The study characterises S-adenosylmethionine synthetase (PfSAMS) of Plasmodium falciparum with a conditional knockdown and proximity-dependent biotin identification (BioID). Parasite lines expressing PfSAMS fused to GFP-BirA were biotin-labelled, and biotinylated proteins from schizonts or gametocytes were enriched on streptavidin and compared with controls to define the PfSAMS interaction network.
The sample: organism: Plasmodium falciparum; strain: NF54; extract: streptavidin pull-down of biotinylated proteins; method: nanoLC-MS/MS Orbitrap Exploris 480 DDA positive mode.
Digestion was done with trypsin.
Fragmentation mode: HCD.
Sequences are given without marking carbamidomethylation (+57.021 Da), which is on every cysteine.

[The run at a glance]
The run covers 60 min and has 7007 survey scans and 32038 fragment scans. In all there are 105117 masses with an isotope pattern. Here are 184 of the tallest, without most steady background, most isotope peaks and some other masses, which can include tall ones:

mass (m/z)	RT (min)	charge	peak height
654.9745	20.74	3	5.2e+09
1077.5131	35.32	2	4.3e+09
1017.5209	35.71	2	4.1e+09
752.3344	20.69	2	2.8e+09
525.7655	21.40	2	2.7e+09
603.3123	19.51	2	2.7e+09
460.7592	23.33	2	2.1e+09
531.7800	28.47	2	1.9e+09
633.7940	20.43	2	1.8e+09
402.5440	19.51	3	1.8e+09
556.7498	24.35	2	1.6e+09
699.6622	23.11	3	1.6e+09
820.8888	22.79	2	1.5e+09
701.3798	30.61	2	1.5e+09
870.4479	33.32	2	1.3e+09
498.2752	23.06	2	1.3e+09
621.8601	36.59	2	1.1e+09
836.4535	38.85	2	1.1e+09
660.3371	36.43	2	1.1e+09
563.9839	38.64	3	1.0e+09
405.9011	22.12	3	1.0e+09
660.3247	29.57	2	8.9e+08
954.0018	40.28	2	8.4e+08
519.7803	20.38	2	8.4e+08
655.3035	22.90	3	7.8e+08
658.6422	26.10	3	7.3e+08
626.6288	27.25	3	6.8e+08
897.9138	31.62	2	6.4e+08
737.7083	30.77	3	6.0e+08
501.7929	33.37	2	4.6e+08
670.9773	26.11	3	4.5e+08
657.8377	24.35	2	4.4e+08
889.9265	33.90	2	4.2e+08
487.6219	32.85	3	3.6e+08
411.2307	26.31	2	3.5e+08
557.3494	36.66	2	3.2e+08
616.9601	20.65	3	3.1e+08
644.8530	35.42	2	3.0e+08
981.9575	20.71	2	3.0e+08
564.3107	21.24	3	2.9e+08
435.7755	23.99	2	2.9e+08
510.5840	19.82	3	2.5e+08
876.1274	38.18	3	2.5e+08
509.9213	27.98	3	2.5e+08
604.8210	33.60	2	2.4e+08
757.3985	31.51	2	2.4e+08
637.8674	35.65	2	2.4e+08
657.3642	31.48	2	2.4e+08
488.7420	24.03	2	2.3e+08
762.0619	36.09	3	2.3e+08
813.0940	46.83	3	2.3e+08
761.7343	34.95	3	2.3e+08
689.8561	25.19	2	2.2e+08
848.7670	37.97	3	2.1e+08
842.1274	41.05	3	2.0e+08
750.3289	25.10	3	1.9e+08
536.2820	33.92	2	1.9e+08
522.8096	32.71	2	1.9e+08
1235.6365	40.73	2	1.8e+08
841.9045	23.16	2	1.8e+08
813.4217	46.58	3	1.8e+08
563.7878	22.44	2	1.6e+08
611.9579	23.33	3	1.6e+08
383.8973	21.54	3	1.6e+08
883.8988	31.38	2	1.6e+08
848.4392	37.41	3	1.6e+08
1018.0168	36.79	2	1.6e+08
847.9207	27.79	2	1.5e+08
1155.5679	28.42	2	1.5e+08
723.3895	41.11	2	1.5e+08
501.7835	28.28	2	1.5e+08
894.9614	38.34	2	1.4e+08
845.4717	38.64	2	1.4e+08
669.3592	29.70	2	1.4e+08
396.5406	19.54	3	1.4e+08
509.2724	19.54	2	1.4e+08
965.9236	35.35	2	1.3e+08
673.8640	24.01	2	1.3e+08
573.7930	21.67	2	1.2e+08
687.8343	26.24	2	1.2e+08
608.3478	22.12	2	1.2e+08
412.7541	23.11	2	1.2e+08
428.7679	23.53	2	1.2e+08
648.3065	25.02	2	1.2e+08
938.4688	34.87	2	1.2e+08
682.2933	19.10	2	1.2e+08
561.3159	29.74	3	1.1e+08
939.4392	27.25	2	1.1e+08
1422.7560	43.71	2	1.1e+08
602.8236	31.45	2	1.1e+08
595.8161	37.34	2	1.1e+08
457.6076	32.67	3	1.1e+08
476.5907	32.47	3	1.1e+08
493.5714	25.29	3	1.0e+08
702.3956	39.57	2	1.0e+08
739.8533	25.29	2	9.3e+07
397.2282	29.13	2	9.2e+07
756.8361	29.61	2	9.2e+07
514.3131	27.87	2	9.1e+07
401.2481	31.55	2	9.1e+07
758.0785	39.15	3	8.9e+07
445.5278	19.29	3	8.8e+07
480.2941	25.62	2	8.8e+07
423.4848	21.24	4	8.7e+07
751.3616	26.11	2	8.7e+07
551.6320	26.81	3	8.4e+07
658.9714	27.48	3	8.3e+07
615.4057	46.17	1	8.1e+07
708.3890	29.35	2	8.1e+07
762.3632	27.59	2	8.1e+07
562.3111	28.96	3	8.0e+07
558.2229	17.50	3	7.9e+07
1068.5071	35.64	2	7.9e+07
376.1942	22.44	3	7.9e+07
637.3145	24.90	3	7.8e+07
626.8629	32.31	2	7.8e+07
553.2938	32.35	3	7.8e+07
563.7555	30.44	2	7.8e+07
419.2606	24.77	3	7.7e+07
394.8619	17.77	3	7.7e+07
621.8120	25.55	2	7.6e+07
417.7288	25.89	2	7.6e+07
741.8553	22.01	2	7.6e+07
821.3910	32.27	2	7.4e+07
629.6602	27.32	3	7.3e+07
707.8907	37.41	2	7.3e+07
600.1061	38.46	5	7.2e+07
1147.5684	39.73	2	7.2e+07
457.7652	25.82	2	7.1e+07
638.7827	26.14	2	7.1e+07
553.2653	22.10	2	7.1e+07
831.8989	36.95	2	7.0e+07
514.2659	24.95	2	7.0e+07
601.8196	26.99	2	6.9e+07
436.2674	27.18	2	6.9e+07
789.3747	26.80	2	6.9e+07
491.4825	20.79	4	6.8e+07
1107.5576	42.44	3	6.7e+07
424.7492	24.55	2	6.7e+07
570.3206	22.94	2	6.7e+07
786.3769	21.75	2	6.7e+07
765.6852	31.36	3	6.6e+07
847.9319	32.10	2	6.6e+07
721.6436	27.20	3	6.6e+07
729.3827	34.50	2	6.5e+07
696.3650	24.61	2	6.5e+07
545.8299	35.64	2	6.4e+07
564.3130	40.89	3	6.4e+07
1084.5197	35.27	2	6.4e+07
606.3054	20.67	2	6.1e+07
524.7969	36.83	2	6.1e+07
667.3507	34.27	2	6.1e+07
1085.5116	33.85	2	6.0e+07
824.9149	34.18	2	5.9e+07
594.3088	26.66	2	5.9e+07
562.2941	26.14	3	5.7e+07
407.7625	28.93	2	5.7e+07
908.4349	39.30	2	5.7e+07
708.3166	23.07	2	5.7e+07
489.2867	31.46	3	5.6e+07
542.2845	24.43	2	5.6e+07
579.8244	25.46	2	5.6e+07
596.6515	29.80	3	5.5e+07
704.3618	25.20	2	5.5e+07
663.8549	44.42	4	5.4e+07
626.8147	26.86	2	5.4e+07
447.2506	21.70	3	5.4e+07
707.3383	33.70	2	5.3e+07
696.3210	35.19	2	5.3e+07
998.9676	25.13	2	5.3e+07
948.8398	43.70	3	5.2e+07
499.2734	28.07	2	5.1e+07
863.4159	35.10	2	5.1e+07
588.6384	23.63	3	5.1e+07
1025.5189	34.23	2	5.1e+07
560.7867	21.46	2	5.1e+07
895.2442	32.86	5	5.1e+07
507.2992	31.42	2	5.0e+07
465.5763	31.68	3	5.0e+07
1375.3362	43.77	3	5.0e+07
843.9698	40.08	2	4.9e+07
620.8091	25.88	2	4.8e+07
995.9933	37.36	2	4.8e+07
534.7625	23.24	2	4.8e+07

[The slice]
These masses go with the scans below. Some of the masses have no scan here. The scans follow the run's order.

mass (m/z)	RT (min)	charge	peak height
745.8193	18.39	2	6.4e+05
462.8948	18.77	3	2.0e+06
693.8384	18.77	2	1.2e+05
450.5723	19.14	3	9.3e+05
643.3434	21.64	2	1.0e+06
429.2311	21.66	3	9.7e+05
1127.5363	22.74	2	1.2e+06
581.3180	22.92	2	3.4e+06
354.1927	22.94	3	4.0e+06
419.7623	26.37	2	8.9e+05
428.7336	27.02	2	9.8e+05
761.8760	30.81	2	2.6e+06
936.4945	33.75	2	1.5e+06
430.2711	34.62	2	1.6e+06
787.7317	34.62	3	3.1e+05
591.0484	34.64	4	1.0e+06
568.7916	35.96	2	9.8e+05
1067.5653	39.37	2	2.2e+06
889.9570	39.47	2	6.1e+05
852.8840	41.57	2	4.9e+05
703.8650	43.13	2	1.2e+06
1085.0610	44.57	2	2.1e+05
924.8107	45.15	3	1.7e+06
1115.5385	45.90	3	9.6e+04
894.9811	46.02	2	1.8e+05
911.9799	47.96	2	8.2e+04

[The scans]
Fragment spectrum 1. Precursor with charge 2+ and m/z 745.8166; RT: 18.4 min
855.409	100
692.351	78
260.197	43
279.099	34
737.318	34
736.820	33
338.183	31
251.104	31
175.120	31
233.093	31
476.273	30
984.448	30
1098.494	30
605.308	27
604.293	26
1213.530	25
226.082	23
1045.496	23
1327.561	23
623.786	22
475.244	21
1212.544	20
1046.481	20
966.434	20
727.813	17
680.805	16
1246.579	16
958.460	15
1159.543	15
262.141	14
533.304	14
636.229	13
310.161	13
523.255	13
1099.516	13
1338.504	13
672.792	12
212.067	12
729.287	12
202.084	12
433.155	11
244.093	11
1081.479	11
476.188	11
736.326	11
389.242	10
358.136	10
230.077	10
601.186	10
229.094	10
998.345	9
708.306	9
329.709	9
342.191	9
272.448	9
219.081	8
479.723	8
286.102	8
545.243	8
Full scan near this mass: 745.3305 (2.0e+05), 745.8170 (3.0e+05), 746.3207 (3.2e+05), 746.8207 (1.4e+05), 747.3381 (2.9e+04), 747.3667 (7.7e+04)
Annotation:
y2 +IK: 260.197
y3 +E: 389.242
y4 +S: 476.273
y5 +E: 605.308
y6 +S: 692.351
y7 +Y: 855.409
y8 +E: 984.448
y9 +N: 1098.494
y10 +N: 1212.544
y11 +D: 1327.561
b2 +YD: 279.099
b5 +NNE: 636.229
y8-H2O: 966.434
y9-NH3: 1081.479
b8-NH3: 998.345
a2: 251.104
precursor-H2O^2: 736.820
precursor-NH3^2: 737.318
int. DN-CO: 202.084
int. NE-H2O: 226.082
int. NN: 229.094
int. DN: 230.077
int. NE: 244.093
int. NNE: 358.136
int. SESE: 433.155
Interpretation: YDNNEYSESEIK, fairly high, 90%

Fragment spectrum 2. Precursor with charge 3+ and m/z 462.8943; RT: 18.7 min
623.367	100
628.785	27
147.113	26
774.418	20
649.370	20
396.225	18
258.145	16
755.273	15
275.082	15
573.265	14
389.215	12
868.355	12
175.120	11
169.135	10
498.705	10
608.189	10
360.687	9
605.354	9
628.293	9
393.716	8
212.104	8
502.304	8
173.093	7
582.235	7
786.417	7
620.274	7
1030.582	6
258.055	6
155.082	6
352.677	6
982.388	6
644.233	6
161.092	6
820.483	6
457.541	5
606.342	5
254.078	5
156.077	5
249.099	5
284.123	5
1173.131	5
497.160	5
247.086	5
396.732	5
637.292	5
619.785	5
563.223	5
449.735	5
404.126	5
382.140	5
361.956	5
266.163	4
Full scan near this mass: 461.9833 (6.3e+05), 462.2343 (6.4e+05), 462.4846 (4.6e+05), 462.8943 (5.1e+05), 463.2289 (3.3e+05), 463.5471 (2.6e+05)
Annotation:
y1 +K: 147.113
y3 +NQ: 389.215
y4 +I: 502.304
y5 +F: 649.370
y6 +H: 786.417
y6^2: 393.716
y9^2 +DDE: 573.265
y10^2 +Q: 637.292
y2-NH3: 258.145
y10-H2O^2: 628.293
y10-NH3^2: 628.785
b7-NH3: 868.355
int. DDEH: 497.160
Interpretation: IQDDEHFINQK, high, 99%

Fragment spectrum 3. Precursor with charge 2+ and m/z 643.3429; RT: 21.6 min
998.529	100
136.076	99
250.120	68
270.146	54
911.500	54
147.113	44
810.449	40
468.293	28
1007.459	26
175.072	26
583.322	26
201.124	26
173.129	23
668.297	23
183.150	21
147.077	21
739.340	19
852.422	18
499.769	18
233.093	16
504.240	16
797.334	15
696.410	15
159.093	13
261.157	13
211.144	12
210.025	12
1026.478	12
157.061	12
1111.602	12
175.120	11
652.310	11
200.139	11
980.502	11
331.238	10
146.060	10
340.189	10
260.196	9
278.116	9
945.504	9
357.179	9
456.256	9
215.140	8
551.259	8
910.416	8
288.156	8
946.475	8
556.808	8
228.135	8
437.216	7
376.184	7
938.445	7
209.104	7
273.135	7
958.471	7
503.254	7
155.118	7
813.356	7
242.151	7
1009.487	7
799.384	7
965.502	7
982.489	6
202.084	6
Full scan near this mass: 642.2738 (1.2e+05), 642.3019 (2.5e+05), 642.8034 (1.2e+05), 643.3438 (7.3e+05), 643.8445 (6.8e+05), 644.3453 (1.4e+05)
Annotation:
y1 +K: 147.113
y2 +I: 260.196
y3 +A: 331.238
y4 +H: 468.293
y5 +D: 583.322
y6 +I: 696.410
y7 +N: 810.449
y8 +T: 911.500
y8^2: 456.256
y9 +S: 998.529
y9^2: 499.769
y10 +L: 1111.602
b2 +SS: 175.072
b3 +L: 288.156
b10: 1026.478
y6-NH3^2: 340.189
y9-H2O: 980.502
b2-H2O: 157.061
b3-H2O: 270.146
b4-H2O: 357.179
a2: 147.077
int. SL-CO: 173.129
int. NI-CO: 200.139
int. SL: 201.124
int. HA: 209.104
int. NI: 228.135
int. IDHA: 437.216
Interpretation: SSLSTNIDHAIK, high, 99%

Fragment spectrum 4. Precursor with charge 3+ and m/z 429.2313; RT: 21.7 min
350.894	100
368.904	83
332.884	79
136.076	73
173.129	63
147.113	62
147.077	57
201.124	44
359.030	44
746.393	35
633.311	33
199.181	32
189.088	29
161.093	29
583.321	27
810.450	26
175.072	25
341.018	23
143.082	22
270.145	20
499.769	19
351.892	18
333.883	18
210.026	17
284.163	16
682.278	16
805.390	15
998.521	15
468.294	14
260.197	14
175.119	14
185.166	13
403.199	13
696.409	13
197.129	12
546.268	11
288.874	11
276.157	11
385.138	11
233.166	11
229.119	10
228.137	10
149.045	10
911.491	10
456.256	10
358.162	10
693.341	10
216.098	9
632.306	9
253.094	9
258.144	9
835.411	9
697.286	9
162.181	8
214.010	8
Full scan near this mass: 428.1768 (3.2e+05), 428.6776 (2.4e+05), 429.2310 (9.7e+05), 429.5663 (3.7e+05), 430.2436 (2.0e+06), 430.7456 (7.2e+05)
The same neutral mass as scan 3, at another charge and at about the same time. Recurring here: that scan's y4, y5, y6, y7, y8, y8^2, y9 and y9^2.
Annotation:
y1 +K: 147.113
y2 +I: 260.197
y4 +HA: 468.294
y5 +D: 583.321
y6 +I: 696.409
y7 +N: 810.450
y8 +T: 911.491
y8^2: 456.256
y9 +S: 998.521
y9^2: 499.769
b2 +SS: 175.072
b3-H2O: 270.145
a2: 147.077
Interpretation: SSLSTNIDHAIK, high, 99%

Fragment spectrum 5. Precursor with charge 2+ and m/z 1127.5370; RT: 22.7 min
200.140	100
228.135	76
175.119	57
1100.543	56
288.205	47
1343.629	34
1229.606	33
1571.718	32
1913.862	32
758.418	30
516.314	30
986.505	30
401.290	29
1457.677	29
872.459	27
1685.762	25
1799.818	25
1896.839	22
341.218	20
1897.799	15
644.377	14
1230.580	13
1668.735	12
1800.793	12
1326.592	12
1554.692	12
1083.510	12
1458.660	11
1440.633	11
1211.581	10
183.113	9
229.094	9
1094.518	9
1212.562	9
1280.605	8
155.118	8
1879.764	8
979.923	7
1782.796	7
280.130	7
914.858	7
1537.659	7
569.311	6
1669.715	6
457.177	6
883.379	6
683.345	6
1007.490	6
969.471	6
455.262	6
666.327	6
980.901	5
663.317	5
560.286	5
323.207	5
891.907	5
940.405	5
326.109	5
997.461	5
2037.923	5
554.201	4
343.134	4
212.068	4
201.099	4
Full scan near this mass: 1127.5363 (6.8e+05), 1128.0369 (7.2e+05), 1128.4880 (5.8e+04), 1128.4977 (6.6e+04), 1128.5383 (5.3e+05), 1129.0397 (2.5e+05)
Annotation:
y1 +R: 175.119
y2 +I: 288.205
y3 +I: 401.290
y4 +D: 516.314
y5 +Q: 644.377
y6 +N: 758.418
y7 +N: 872.459
y8 +N: 986.505
y9 +N: 1100.543
y10 +E: 1229.606
y11 +N: 1343.629
y12 +N: 1457.677
y13 +N: 1571.718
y14 +N: 1685.762
y15 +N: 1799.818
y16 +N: 1913.862
b2 +NI: 228.135
b3 +I: 341.218
b4 +N: 455.262
b5 +N: 569.311
b6 +N: 683.345
y8-NH3: 969.471
y9-NH3: 1083.510
y10-H2O: 1211.581
y10-NH3: 1212.562
y11-NH3: 1326.592
y11-H2O^2: 663.317
y12-NH3: 1440.633
y13-NH3: 1554.692
y14-NH3: 1668.735
y15-NH3: 1782.796
y15-NH3^2: 891.907
y16-NH3: 1896.839
b3-H2O: 323.207
b6-NH3: 666.327
a2: 200.140
int. NN-CO: 201.099
int. NN: 229.094
int. NNNN: 457.177
Interpretation: NIINNNNNNENNNNQDIIR, high, 99%

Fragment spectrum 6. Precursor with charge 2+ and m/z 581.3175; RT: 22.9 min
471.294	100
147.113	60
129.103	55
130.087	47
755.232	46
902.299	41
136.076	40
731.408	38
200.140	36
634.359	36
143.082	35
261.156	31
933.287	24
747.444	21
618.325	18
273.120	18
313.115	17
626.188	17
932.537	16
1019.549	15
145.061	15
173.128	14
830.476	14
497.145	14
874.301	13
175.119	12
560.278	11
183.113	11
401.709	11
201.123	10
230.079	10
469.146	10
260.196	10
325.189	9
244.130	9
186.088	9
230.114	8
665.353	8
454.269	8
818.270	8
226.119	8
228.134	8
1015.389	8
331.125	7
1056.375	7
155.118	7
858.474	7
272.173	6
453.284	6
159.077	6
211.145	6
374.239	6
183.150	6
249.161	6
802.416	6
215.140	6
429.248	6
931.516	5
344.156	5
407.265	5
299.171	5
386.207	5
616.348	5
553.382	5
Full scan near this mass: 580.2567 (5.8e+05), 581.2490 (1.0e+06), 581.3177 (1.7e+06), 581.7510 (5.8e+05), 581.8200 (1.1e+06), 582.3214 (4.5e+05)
Annotation:
y1 +K: 147.113
y2 +N: 261.156
y3 +L: 374.239
y4 +P: 471.294
y5 +Y: 634.359
y6 +L: 747.444
y9 +SGQ: 1019.549
b2 +AA: 143.082
b3 +S: 230.114
y1-H2O: 129.103
y1-NH3: 130.087
y2-NH3: 244.130
y4-H2O: 453.284
y4-NH3: 454.269
y7-NH3: 858.474
int. SG: 145.061
int. AS: 159.077
int. PL-CO: 183.150
int. GQ: 186.088
int. LN-CO: 200.140
int. PL: 211.145
int. LN: 228.134
int. SGQ: 273.120
int. GQL: 299.171
int. PLN: 325.189
int. ASGQ: 344.156
int. SGQL: 386.207
imm Y: 136.076
Interpretation: AASGQLYPLNK, high, 99%

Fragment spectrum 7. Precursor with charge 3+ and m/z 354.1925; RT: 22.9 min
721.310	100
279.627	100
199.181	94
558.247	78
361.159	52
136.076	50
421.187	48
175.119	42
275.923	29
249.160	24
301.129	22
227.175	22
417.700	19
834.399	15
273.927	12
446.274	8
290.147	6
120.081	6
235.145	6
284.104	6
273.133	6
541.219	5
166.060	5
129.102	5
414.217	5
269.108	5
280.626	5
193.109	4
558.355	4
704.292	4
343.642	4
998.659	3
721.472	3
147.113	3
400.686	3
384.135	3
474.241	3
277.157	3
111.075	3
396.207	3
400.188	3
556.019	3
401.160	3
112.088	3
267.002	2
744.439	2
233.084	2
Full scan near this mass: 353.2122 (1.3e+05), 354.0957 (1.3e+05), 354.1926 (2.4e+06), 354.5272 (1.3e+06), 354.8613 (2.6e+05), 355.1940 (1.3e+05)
Annotation:
y1 +R: 175.119
y2 +D: 290.147
y3 +M: 421.187
y4 +H: 558.247
y4^2: 279.627
y5 +Y: 721.310
y5^2: 361.159
y6 +I: 834.399
y6^2: 417.700
y7^2 +I: 474.241
b2 +II: 227.175
y4-NH3: 541.219
a2: 199.181
int. IY-CO: 249.160
int. HM: 269.108
int. YH-CO: 273.133
int. IY: 277.157
int. YH: 301.129
int. HMD: 384.135
int. IYH: 414.217
imm R-NH3: 112.088
imm Y: 136.076
Interpretation: IIIYHMDR, high, 99%

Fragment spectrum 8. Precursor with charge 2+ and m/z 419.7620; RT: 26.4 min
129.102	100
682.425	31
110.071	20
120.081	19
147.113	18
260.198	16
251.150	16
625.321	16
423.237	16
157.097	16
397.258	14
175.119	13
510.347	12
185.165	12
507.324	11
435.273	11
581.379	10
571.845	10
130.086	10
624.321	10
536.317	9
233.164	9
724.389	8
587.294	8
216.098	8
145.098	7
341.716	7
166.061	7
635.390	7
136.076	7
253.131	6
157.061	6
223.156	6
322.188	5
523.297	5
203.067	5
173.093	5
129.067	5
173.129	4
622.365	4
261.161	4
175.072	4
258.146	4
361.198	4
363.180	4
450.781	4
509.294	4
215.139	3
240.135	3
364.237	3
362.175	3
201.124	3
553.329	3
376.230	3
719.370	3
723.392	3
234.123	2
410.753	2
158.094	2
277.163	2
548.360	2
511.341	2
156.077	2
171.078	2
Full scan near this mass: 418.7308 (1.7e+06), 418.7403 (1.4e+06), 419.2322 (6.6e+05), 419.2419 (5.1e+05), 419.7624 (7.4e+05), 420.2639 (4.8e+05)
Annotation:
y1 +K: 147.113
y2 +I: 260.198
y3 +H: 397.258
y4 +I: 510.347
y5 +A: 581.379
y6 +T: 682.425
y6^2: 341.716
b2 +GV: 157.097
b3 +T: 258.146
y1-NH3: 130.086
b3-H2O: 240.135
a2: 129.102
precursor-H2O^2: 410.753
int. TA-CO: 145.098
int. TA: 173.093
int. VT-CO: 173.129
int. VT: 201.124
int. IH-CO: 223.156
int. IH: 251.150
int. AIH: 322.188
int. IHI: 364.237
int. TAIH: 423.237
int. AIHI: 435.273
imm H: 110.071
Interpretation: GVTAIHIK, high, 99%

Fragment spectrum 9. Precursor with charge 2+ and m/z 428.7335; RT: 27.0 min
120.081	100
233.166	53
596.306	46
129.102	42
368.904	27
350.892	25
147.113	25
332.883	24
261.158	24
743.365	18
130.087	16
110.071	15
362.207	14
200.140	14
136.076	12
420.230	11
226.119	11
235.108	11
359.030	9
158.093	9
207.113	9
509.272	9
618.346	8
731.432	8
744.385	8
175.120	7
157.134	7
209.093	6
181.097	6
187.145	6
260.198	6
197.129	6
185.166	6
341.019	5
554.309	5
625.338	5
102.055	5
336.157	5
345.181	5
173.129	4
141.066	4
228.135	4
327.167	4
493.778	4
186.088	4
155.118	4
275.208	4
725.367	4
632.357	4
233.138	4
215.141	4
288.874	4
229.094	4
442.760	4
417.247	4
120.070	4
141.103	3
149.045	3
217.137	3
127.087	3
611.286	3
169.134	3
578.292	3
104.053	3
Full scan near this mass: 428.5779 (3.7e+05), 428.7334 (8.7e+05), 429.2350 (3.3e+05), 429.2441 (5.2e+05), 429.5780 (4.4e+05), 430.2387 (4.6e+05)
Annotation:
y1 +K: 147.113
y3 +TN: 362.207
y4 +F: 509.272
y6 +FS: 743.365
b2 +LF: 261.158
b5 +SFT: 596.306
y1-H2O: 129.102
y1-NH3: 130.087
y3-NH3: 345.181
y6-H2O: 725.367
b5-H2O: 578.292
a2: 233.166
int. FS-CO: 207.113
int. FS: 235.108
int. SFT: 336.157
imm F: 120.081
Interpretation: LFSFTNK, high, 99%

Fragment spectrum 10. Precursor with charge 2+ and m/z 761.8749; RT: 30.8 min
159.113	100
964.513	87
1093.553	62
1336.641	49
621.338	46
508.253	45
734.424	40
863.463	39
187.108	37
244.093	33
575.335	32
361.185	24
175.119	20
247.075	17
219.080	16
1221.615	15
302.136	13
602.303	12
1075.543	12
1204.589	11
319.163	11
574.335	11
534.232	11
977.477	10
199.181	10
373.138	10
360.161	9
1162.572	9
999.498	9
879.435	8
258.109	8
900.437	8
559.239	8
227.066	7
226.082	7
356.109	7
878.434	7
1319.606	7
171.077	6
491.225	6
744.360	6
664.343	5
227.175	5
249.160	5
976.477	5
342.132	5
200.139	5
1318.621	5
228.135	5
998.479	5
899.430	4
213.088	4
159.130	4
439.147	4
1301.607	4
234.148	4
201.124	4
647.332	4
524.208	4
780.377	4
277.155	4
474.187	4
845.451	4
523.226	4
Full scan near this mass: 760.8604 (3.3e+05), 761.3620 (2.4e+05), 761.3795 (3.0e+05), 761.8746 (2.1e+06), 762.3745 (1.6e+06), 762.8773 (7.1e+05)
Annotation:
y1 +R: 175.119
y3 +GE: 361.185
y4 +F: 508.253
y5 +I: 621.338
y6 +I: 734.424
y7 +E: 863.463
y8 +T: 964.513
y9 +E: 1093.553
y10 +Q: 1221.615
y11 +D: 1336.641
b2 +SV: 187.108
b3 +D: 302.136
b5 +QE: 559.239
b10: 1162.572
y4-NH3: 491.225
y7-H2O: 845.451
y9-H2O: 1075.543
y10-NH3: 1204.589
y10-H2O^2: 602.303
y11-H2O: 1318.621
y11-NH3: 1319.606
b9-NH3: 998.479
a2: 159.113
int. II-CO: 199.181
int. II: 227.175
int. DQ: 244.093
int. QE: 258.109
int. DQE: 373.138
int. DQET: 474.187
Interpretation: SVDQETEIIFGER, high, 99%

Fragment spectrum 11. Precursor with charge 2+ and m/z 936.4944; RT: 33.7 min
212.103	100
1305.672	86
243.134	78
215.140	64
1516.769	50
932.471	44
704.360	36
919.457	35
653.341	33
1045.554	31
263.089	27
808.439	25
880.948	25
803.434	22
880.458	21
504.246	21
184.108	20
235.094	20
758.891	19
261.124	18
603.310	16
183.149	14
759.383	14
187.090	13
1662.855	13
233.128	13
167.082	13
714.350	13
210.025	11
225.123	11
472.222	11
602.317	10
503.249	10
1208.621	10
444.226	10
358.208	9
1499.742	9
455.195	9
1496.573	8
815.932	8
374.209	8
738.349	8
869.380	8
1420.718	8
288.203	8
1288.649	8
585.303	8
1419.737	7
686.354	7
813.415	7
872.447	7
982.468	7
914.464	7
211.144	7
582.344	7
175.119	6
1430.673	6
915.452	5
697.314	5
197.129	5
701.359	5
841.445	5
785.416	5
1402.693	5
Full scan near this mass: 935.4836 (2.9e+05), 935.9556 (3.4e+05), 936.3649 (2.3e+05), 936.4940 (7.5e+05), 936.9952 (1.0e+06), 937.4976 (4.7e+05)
Annotation:
y4: 504.246
y5 +V: 603.310
y6 +T: 704.360
y7 +V: 803.434
y8 +E: 932.471
y9 +I: 1045.554
y10 +Y: 1208.621
y11 +P: 1305.672
y11^2: 653.341
y13 +PN: 1516.769
y13^2: 758.891
b2 +EI: 243.134
y5-H2O: 585.303
y6-H2O: 686.354
y7-H2O: 785.416
y8-H2O: 914.464
y8-NH3: 915.452
y11-NH3: 1288.649
y12-NH3: 1402.693
y12-H2O^2: 701.359
y13-NH3: 1499.742
b2-H2O: 225.123
a2: 215.140
int. IP-CO: 183.149
int. PN-CO: 184.108
int. IP: 211.144
int. PN: 212.103
int. PY-CO: 233.128
int. PY: 261.124
int. PYI: 374.209
int. PNPY: 472.222
int. PYIE: 503.249
int. PYIEV: 602.317
int. PNPYIE: 714.350
Interpretation: EIIPNPYIEVTVNNEK, high, 99%

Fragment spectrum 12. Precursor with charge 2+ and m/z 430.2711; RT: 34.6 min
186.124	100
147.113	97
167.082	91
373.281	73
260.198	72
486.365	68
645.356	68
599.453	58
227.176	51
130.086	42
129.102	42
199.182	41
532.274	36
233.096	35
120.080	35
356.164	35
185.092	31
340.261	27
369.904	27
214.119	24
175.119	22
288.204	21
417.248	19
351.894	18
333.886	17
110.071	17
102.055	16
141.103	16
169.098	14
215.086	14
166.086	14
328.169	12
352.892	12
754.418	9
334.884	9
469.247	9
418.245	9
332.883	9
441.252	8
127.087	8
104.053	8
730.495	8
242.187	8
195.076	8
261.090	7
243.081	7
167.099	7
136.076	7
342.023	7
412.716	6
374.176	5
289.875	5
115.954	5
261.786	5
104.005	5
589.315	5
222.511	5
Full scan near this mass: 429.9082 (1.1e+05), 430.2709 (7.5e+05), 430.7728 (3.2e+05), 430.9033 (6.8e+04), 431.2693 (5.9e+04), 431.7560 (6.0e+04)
Annotation:
y1 +K: 147.113
y2 +I: 260.198
y3 +L: 373.281
y4 +L: 486.365
y5 +L: 599.453
y6 +M: 730.495
b2 +EM: 261.090
b3 +L: 374.176
y1-H2O: 129.102
y1-NH3: 130.086
y2-H2O: 242.187
b2-H2O: 243.081
b3-H2O: 356.164
b4-H2O: 469.247
a1: 102.055
a2: 233.096
int. LLL: 340.261
imm M: 104.053
Interpretation: EMLLLIK, high, 99%

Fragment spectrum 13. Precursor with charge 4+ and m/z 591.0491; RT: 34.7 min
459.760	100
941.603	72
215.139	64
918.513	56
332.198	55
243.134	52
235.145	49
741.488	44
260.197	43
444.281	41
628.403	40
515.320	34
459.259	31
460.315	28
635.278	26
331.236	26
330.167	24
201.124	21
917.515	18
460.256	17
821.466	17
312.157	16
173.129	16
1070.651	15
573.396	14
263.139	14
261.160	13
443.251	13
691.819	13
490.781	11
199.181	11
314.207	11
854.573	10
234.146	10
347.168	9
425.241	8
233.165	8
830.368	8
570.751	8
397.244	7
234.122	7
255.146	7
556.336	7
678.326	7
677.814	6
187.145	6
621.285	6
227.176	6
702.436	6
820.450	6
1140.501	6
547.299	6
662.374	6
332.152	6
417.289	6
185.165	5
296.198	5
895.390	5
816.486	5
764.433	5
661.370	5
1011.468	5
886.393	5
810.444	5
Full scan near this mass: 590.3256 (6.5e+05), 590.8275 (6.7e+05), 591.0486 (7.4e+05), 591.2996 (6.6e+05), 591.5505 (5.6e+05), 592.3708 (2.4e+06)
Annotation:
y2 +LK: 260.197
y3^2 +L: 187.145
y4 +S: 460.315
y5 +I: 573.396
y6 +E: 702.436
y7 +N: 816.486
b2 +IE: 243.134
b8: 1011.468
b9 +E: 1140.501
b9^2: 570.751
b10^2 +E: 635.278
b11^2 +I: 691.819
b13^2 +YN: 830.368
a2: 215.139
int. ISL-H2O: 296.198
int. EIS-H2O: 312.157
int. ISL: 314.207
int. EIS: 330.167
int. EISL: 443.251
Interpretation: IECDDKIHEEIYNEISLLK, high, 99%

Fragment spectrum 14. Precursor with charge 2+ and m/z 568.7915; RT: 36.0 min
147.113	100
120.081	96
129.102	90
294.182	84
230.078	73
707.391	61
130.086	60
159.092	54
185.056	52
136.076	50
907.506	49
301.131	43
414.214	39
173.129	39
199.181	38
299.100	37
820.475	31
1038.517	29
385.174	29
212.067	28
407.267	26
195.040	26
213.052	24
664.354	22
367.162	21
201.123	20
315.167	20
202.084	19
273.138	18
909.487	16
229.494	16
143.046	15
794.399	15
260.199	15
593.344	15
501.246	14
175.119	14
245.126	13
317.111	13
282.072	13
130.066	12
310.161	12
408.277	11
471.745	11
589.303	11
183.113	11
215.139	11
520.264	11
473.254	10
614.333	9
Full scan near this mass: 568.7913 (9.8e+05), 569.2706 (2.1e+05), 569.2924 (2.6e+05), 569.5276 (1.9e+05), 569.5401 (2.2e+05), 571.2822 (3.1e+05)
Annotation:
y1 +K: 147.113
y2 +F: 294.182
y3 +I: 407.267
y4 +W: 593.344
y5 +N: 707.391
y6 +I: 820.475
y7 +S: 907.506
b2 +DN: 230.078
b3 +S: 317.111
y1-H2O: 129.102
y1-NH3: 130.086
b2-H2O: 212.067
b2-NH3: 213.052
b3-H2O: 299.100
a2: 202.084
int. SI-CO: 173.129
int. SI-H2O: 183.113
int. SI: 201.123
int. NW-CO: 273.138
int. NW: 301.131
int. NSI: 315.167
int. INW: 414.214
int. SINW: 501.246
imm F: 120.081
imm W: 159.092
Interpretation: DNSINWIFK, high, 99%

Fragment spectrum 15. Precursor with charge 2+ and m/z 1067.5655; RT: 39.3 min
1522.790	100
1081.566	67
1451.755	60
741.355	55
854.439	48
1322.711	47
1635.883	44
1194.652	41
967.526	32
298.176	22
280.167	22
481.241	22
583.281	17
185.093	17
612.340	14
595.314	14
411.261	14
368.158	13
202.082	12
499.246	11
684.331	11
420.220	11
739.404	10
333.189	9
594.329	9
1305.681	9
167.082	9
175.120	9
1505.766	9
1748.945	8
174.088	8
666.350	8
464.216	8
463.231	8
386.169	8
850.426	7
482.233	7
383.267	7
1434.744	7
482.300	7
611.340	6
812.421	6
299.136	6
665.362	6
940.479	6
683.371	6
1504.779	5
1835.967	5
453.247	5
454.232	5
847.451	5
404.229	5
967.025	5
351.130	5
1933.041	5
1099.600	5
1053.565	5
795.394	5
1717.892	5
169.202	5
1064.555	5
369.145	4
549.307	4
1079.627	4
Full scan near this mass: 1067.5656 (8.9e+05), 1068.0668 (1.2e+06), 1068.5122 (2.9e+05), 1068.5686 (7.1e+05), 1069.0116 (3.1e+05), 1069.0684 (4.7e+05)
Annotation:
y1 +R: 175.120
y3 +GT: 333.189
y4 +S: 420.220
y5 +Y: 583.281
y6 +T: 684.331
y7 +G: 741.355
y8 +L: 854.439
y9 +I: 967.526
y10 +N: 1081.566
y11 +I: 1194.652
y12 +Q: 1322.711
y13 +E: 1451.755
y14 +A: 1522.790
y15 +L: 1635.883
y16 +L: 1748.945
y18 +PS: 1933.041
y18^2: 967.025
b2 +NS: 202.082
b3 +P: 299.136
b4 +S: 386.169
b5 +L: 499.246
b6 +L: 612.340
b7 +A: 683.371
b8 +E: 812.421
b9 +Q: 940.479
b10 +I: 1053.565
y12-NH3: 1305.681
y13-NH3: 1434.744
y14-H2O: 1504.779
y14-NH3: 1505.766
b4-H2O: 368.158
b4-NH3: 369.145
b5-H2O: 481.241
b5-NH3: 482.233
b6-H2O: 594.329
b6-NH3: 595.314
b7-H2O: 665.362
b7-NH3: 666.350
b8-NH3: 795.394
a2: 174.088
int. SP-H2O: 167.082
int. SP: 185.093
int. PSL-H2O: 280.167
int. PSL: 298.176
int. PSLL: 411.261
int. PSLLA: 482.300
int. PSLLAE: 611.340
Interpretation: NSPSLLAEQINILGTYSGTR, high, 99%

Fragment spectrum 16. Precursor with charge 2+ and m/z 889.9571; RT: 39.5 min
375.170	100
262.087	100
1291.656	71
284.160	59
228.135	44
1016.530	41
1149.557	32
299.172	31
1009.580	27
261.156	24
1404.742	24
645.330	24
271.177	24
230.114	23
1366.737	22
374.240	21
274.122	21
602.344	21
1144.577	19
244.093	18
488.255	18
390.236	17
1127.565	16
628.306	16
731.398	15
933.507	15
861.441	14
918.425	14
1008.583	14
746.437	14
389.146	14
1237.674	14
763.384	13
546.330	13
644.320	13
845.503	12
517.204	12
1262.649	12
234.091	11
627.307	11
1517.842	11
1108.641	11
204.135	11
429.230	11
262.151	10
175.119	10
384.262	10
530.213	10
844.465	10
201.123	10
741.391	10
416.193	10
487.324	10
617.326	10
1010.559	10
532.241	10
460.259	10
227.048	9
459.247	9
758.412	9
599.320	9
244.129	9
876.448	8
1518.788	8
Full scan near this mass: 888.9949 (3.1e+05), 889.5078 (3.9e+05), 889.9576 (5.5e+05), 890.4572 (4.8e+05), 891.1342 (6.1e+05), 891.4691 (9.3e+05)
Annotation:
y2 +NK: 261.156
y3 +I: 374.240
y4 +I: 487.324
y5 +D: 602.344
y6 +E: 731.398
y9 +GDI: 1016.530
y10 +Q: 1144.577
y11 +F: 1291.656
y12 +I: 1404.742
y13 +L: 1517.842
b2 +TC: 262.087
b3 +L: 375.170
b4 +I: 488.255
b6 +FQ: 763.384
y2-NH3: 244.129
y10-NH3: 1127.565
a2: 234.091
a4: 460.259
int. IN: 228.135
int. CL: 274.122
Interpretation: TCLIFQGDIEDIINK, high, 99%

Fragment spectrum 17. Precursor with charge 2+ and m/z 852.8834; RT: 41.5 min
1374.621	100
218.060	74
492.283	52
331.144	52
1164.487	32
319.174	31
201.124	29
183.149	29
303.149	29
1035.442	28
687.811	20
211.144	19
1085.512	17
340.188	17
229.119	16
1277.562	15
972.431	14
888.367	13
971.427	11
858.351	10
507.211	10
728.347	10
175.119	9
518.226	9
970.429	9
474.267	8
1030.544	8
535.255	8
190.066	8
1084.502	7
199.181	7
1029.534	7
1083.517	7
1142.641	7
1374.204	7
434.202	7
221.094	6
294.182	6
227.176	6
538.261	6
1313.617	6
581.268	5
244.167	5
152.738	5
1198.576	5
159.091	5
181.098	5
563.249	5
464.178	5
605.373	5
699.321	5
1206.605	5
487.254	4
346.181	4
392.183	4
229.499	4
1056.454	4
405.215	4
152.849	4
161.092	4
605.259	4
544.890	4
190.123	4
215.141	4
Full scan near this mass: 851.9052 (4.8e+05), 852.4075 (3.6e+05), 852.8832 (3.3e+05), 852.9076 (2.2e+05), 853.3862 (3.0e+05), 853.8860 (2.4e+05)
Annotation:
y1 +R: 175.119
y3 +GS: 319.174
y4 +D: 434.202
y5 +F: 581.268
y6 +F: 728.347
y7 +C: 888.367
y8 +F: 1035.442
y8^2: 518.226
y9 +E: 1164.487
y10 +L: 1277.562
y11 +P: 1374.621
y11^2: 687.811
b2 +CG: 218.060
b3 +I: 331.144
y5-H2O: 563.249
a2: 190.066
a3: 303.149
int. IP-CO: 183.149
int. IP: 211.144
int. PLE: 340.188
int. PLEF: 487.254
Interpretation: CGIPLEFCFFDGSR, high, 99%
Another precursor seems to contribute: DIYDILLCYNNMR (2+, m/z 851.91): b2 229.119, b3 392.183, b4 507.211, y7 970.429, y8 1083.517

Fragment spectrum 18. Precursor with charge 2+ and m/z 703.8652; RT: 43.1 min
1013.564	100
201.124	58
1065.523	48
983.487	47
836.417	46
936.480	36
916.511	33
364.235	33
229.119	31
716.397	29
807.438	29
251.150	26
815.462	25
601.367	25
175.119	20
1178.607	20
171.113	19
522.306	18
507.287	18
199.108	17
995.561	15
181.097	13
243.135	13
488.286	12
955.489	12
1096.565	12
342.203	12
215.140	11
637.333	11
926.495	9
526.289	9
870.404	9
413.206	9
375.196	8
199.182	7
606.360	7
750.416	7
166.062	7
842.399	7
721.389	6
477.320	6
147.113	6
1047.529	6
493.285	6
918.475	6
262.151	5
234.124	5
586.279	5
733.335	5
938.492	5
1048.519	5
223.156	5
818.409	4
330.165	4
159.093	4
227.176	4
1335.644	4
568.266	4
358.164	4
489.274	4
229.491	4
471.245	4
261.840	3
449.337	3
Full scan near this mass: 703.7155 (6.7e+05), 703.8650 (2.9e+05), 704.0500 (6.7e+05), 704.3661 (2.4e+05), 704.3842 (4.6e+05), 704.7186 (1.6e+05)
Annotation:
y1 +R: 175.119
y2 +S: 262.151
y4 +FL: 522.306
y5 +D: 637.333
y6 +L: 750.416
y7 +G: 807.438
y8 +E: 936.480
y9 +E: 1065.523
y10 +I: 1178.607
b2 +DI: 229.119
b3 +I: 342.203
b4 +E: 471.245
y8-H2O: 918.475
a2: 201.124
int. LDFL: 489.274
Interpretation: DIIEEGLDFLSR, high, 99%
Another precursor seems to contribute: IHLLEDDFLPTVDLIAER (3+, m/z 703.72): b2 251.150, b3 364.235, y3 375.196, b4 477.320, y4 488.286, y5 601.367, b5 606.360, y6 716.397, b6 721.389, y7 815.462, b7 836.417, y8 916.511, b8 983.487, y9 1013.564, b9 1096.565

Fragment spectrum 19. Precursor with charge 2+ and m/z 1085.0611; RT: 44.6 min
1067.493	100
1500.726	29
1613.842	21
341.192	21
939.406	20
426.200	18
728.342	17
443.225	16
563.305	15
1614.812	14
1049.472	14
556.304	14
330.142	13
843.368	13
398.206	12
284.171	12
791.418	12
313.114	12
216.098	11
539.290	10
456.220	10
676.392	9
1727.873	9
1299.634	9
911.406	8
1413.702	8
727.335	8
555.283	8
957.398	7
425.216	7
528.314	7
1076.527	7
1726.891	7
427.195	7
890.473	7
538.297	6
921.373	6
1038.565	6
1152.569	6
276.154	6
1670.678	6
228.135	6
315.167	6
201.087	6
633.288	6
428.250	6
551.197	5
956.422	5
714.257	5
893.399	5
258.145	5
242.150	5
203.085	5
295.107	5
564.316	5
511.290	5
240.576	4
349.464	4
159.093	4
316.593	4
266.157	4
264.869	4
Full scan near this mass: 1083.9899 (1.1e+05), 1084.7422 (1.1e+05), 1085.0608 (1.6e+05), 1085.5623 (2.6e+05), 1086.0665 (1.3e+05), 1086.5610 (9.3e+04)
Annotation:
y2 +EK: 276.154
y5 +SSI: 563.305
y6 +I: 676.392
y7 +D: 791.418
y8 +V: 890.473
y10 +DF: 1152.569
y11 +F: 1299.634
y12 +N: 1413.702
y13 +S: 1500.726
y15 +LL: 1726.891
b2 +QS: 216.098
b3 +N: 330.142
b4 +L: 443.225
b5 +L: 556.304
y2-H2O: 258.145
b3-NH3: 313.114
b4-H2O: 425.216
b4-NH3: 426.200
b5-H2O: 538.297
b5-NH3: 539.290
a5: 528.314
precursor-NH3^2: 1076.527
int. SNL: 315.167
int. SNLL: 428.250
Interpretation: QSNLLLSNFDFVDISSIEK, high, 99%

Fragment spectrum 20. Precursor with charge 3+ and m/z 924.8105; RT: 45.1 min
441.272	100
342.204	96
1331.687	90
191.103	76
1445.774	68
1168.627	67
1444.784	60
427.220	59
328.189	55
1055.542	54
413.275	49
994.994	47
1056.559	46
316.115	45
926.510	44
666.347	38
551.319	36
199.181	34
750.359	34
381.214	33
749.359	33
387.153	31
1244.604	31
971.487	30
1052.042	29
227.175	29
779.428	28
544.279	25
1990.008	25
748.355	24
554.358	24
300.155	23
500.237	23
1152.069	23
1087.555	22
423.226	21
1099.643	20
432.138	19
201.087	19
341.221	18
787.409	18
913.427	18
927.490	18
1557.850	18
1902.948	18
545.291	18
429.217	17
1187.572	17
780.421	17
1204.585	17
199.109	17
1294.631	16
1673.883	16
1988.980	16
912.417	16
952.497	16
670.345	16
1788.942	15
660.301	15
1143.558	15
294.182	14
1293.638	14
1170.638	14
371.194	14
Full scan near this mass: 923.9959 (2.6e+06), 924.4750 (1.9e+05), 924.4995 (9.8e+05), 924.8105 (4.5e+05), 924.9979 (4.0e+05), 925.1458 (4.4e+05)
Annotation:
y3 +FEK: 423.226
y4 +K: 551.319
y5 +D: 666.347
y6 +L: 779.428
y7 +F: 926.510
y8 +E: 1055.542
y9 +L: 1168.627
y10 +Y: 1331.687
y11 +L: 1444.784
y12 +I: 1557.850
y16: 1988.980
y16^2: 994.994
y21^2: 1244.604
b4: 341.221
b7 +EEA: 670.345
y6-H2O^2: 381.214
int. IGE: 300.155
int. GEE: 316.115
int. DIL: 342.204
int. GEEA: 387.153
int. SNDD: 432.138
Interpretation: AVIGEEALSNDDILYLEFLDKFEK isolated at M+1, high, 98%

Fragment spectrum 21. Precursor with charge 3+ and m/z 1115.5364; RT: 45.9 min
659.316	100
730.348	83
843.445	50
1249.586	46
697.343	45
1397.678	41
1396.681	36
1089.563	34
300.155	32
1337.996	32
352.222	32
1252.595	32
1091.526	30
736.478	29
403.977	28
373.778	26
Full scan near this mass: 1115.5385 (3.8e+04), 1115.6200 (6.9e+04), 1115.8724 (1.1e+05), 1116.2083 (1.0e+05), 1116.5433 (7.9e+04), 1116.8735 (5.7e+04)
Annotation:
y5: 659.316
y6 +A: 730.348
y7 +I: 843.445
y9 +FV: 1089.563
y10 +C: 1249.586
y11 +F: 1396.681
int. PLDEEI: 697.343
y11 13C: 1397.678
Interpretation: ILLDPLDEEIQTYCSSAFCFVIAPDYHK, low, 60%

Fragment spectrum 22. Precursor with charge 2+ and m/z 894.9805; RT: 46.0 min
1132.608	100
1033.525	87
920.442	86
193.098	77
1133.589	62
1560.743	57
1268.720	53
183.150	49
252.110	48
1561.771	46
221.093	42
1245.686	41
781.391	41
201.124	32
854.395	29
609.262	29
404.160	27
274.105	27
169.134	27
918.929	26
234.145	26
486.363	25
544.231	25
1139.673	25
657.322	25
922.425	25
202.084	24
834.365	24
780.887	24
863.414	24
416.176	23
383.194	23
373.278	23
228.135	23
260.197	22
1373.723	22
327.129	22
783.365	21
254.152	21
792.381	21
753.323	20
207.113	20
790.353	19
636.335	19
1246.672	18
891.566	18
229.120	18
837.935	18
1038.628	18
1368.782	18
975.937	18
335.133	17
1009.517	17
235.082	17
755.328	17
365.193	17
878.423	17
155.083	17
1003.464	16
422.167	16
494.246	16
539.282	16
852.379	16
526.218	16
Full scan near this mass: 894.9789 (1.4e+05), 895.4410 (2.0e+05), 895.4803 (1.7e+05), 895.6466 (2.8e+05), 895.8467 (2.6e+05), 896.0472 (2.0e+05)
Annotation:
y2 +LK: 260.197
y3 +L: 373.278
y4 +L: 486.363
y7 +EYL: 891.566
y8 +F: 1038.628
y9 +T: 1139.673
y10 +E: 1268.720
b2 +GY: 221.093
b3 +N: 335.133
b4 +S: 422.167
b4-H2O: 404.160
a2: 193.098
Interpretation: GYNSVETFEYLLLLK, high, 99%
Another precursor seems to contribute: TGDAAQIVIGAGINMAMR (2+, m/z 894.96): b3 274.105, b5 416.176, b7 657.322, y7 792.381, y9 920.442, y10 1033.525, y12 1245.686

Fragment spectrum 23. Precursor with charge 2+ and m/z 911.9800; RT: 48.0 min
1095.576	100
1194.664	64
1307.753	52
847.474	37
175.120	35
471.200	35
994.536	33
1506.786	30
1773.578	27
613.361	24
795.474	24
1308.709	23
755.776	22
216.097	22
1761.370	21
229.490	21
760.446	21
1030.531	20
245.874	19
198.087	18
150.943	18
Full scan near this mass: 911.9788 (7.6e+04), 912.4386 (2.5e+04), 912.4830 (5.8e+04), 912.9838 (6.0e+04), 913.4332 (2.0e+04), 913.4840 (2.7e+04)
Annotation:
y1 +R: 175.120
y5: 613.361
y6 +F: 760.446
y7 +S: 847.474
y8 +F: 994.536
y9 +T: 1095.576
y10 +V: 1194.664
y11 +L: 1307.753
b2 +QS: 216.097
b2-H2O: 198.087
Interpretation: QSNWLVTFSFPDLLR, high, 99%

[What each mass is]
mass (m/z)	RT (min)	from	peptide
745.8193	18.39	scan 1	YDNNEYSESEIK
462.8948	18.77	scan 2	IQDDEHFINQK
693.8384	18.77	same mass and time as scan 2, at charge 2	IQDDEHFINQK
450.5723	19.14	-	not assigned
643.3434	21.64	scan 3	SSLSTNIDHAIK
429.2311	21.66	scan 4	SSLSTNIDHAIK
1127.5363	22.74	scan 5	NIINNNNNNENNNNQDIIR
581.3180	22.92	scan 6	AASGQLYPLNK
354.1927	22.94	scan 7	IIIYHMDR
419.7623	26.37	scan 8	GVTAIHIK
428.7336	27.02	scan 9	LFSFTNK
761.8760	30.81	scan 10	SVDQETEIIFGER
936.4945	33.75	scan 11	EIIPNPYIEVTVNNEK
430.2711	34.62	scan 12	EMLLLIK
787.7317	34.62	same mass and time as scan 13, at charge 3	IECDDKIHEEIYNEISLLK
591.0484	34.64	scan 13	IECDDKIHEEIYNEISLLK
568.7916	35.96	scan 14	DNSINWIFK
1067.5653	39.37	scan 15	NSPSLLAEQINILGTYSGTR
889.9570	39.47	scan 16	TCLIFQGDIEDIINK
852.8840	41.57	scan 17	CGIPLEFCFFDGSR
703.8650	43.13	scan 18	DIIEEGLDFLSR
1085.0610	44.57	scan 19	QSNLLLSNFDFVDISSIEK
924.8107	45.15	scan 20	AVIGEEALSNDDILYLEFLDKFEK isolated at M+1
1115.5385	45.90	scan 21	ILLDPLDEEIQTYCSSAFCFVIAPDYHK (uncertain)
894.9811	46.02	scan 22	GYNSVETFEYLLLLK
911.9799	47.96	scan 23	QSNWLVTFSFPDLLR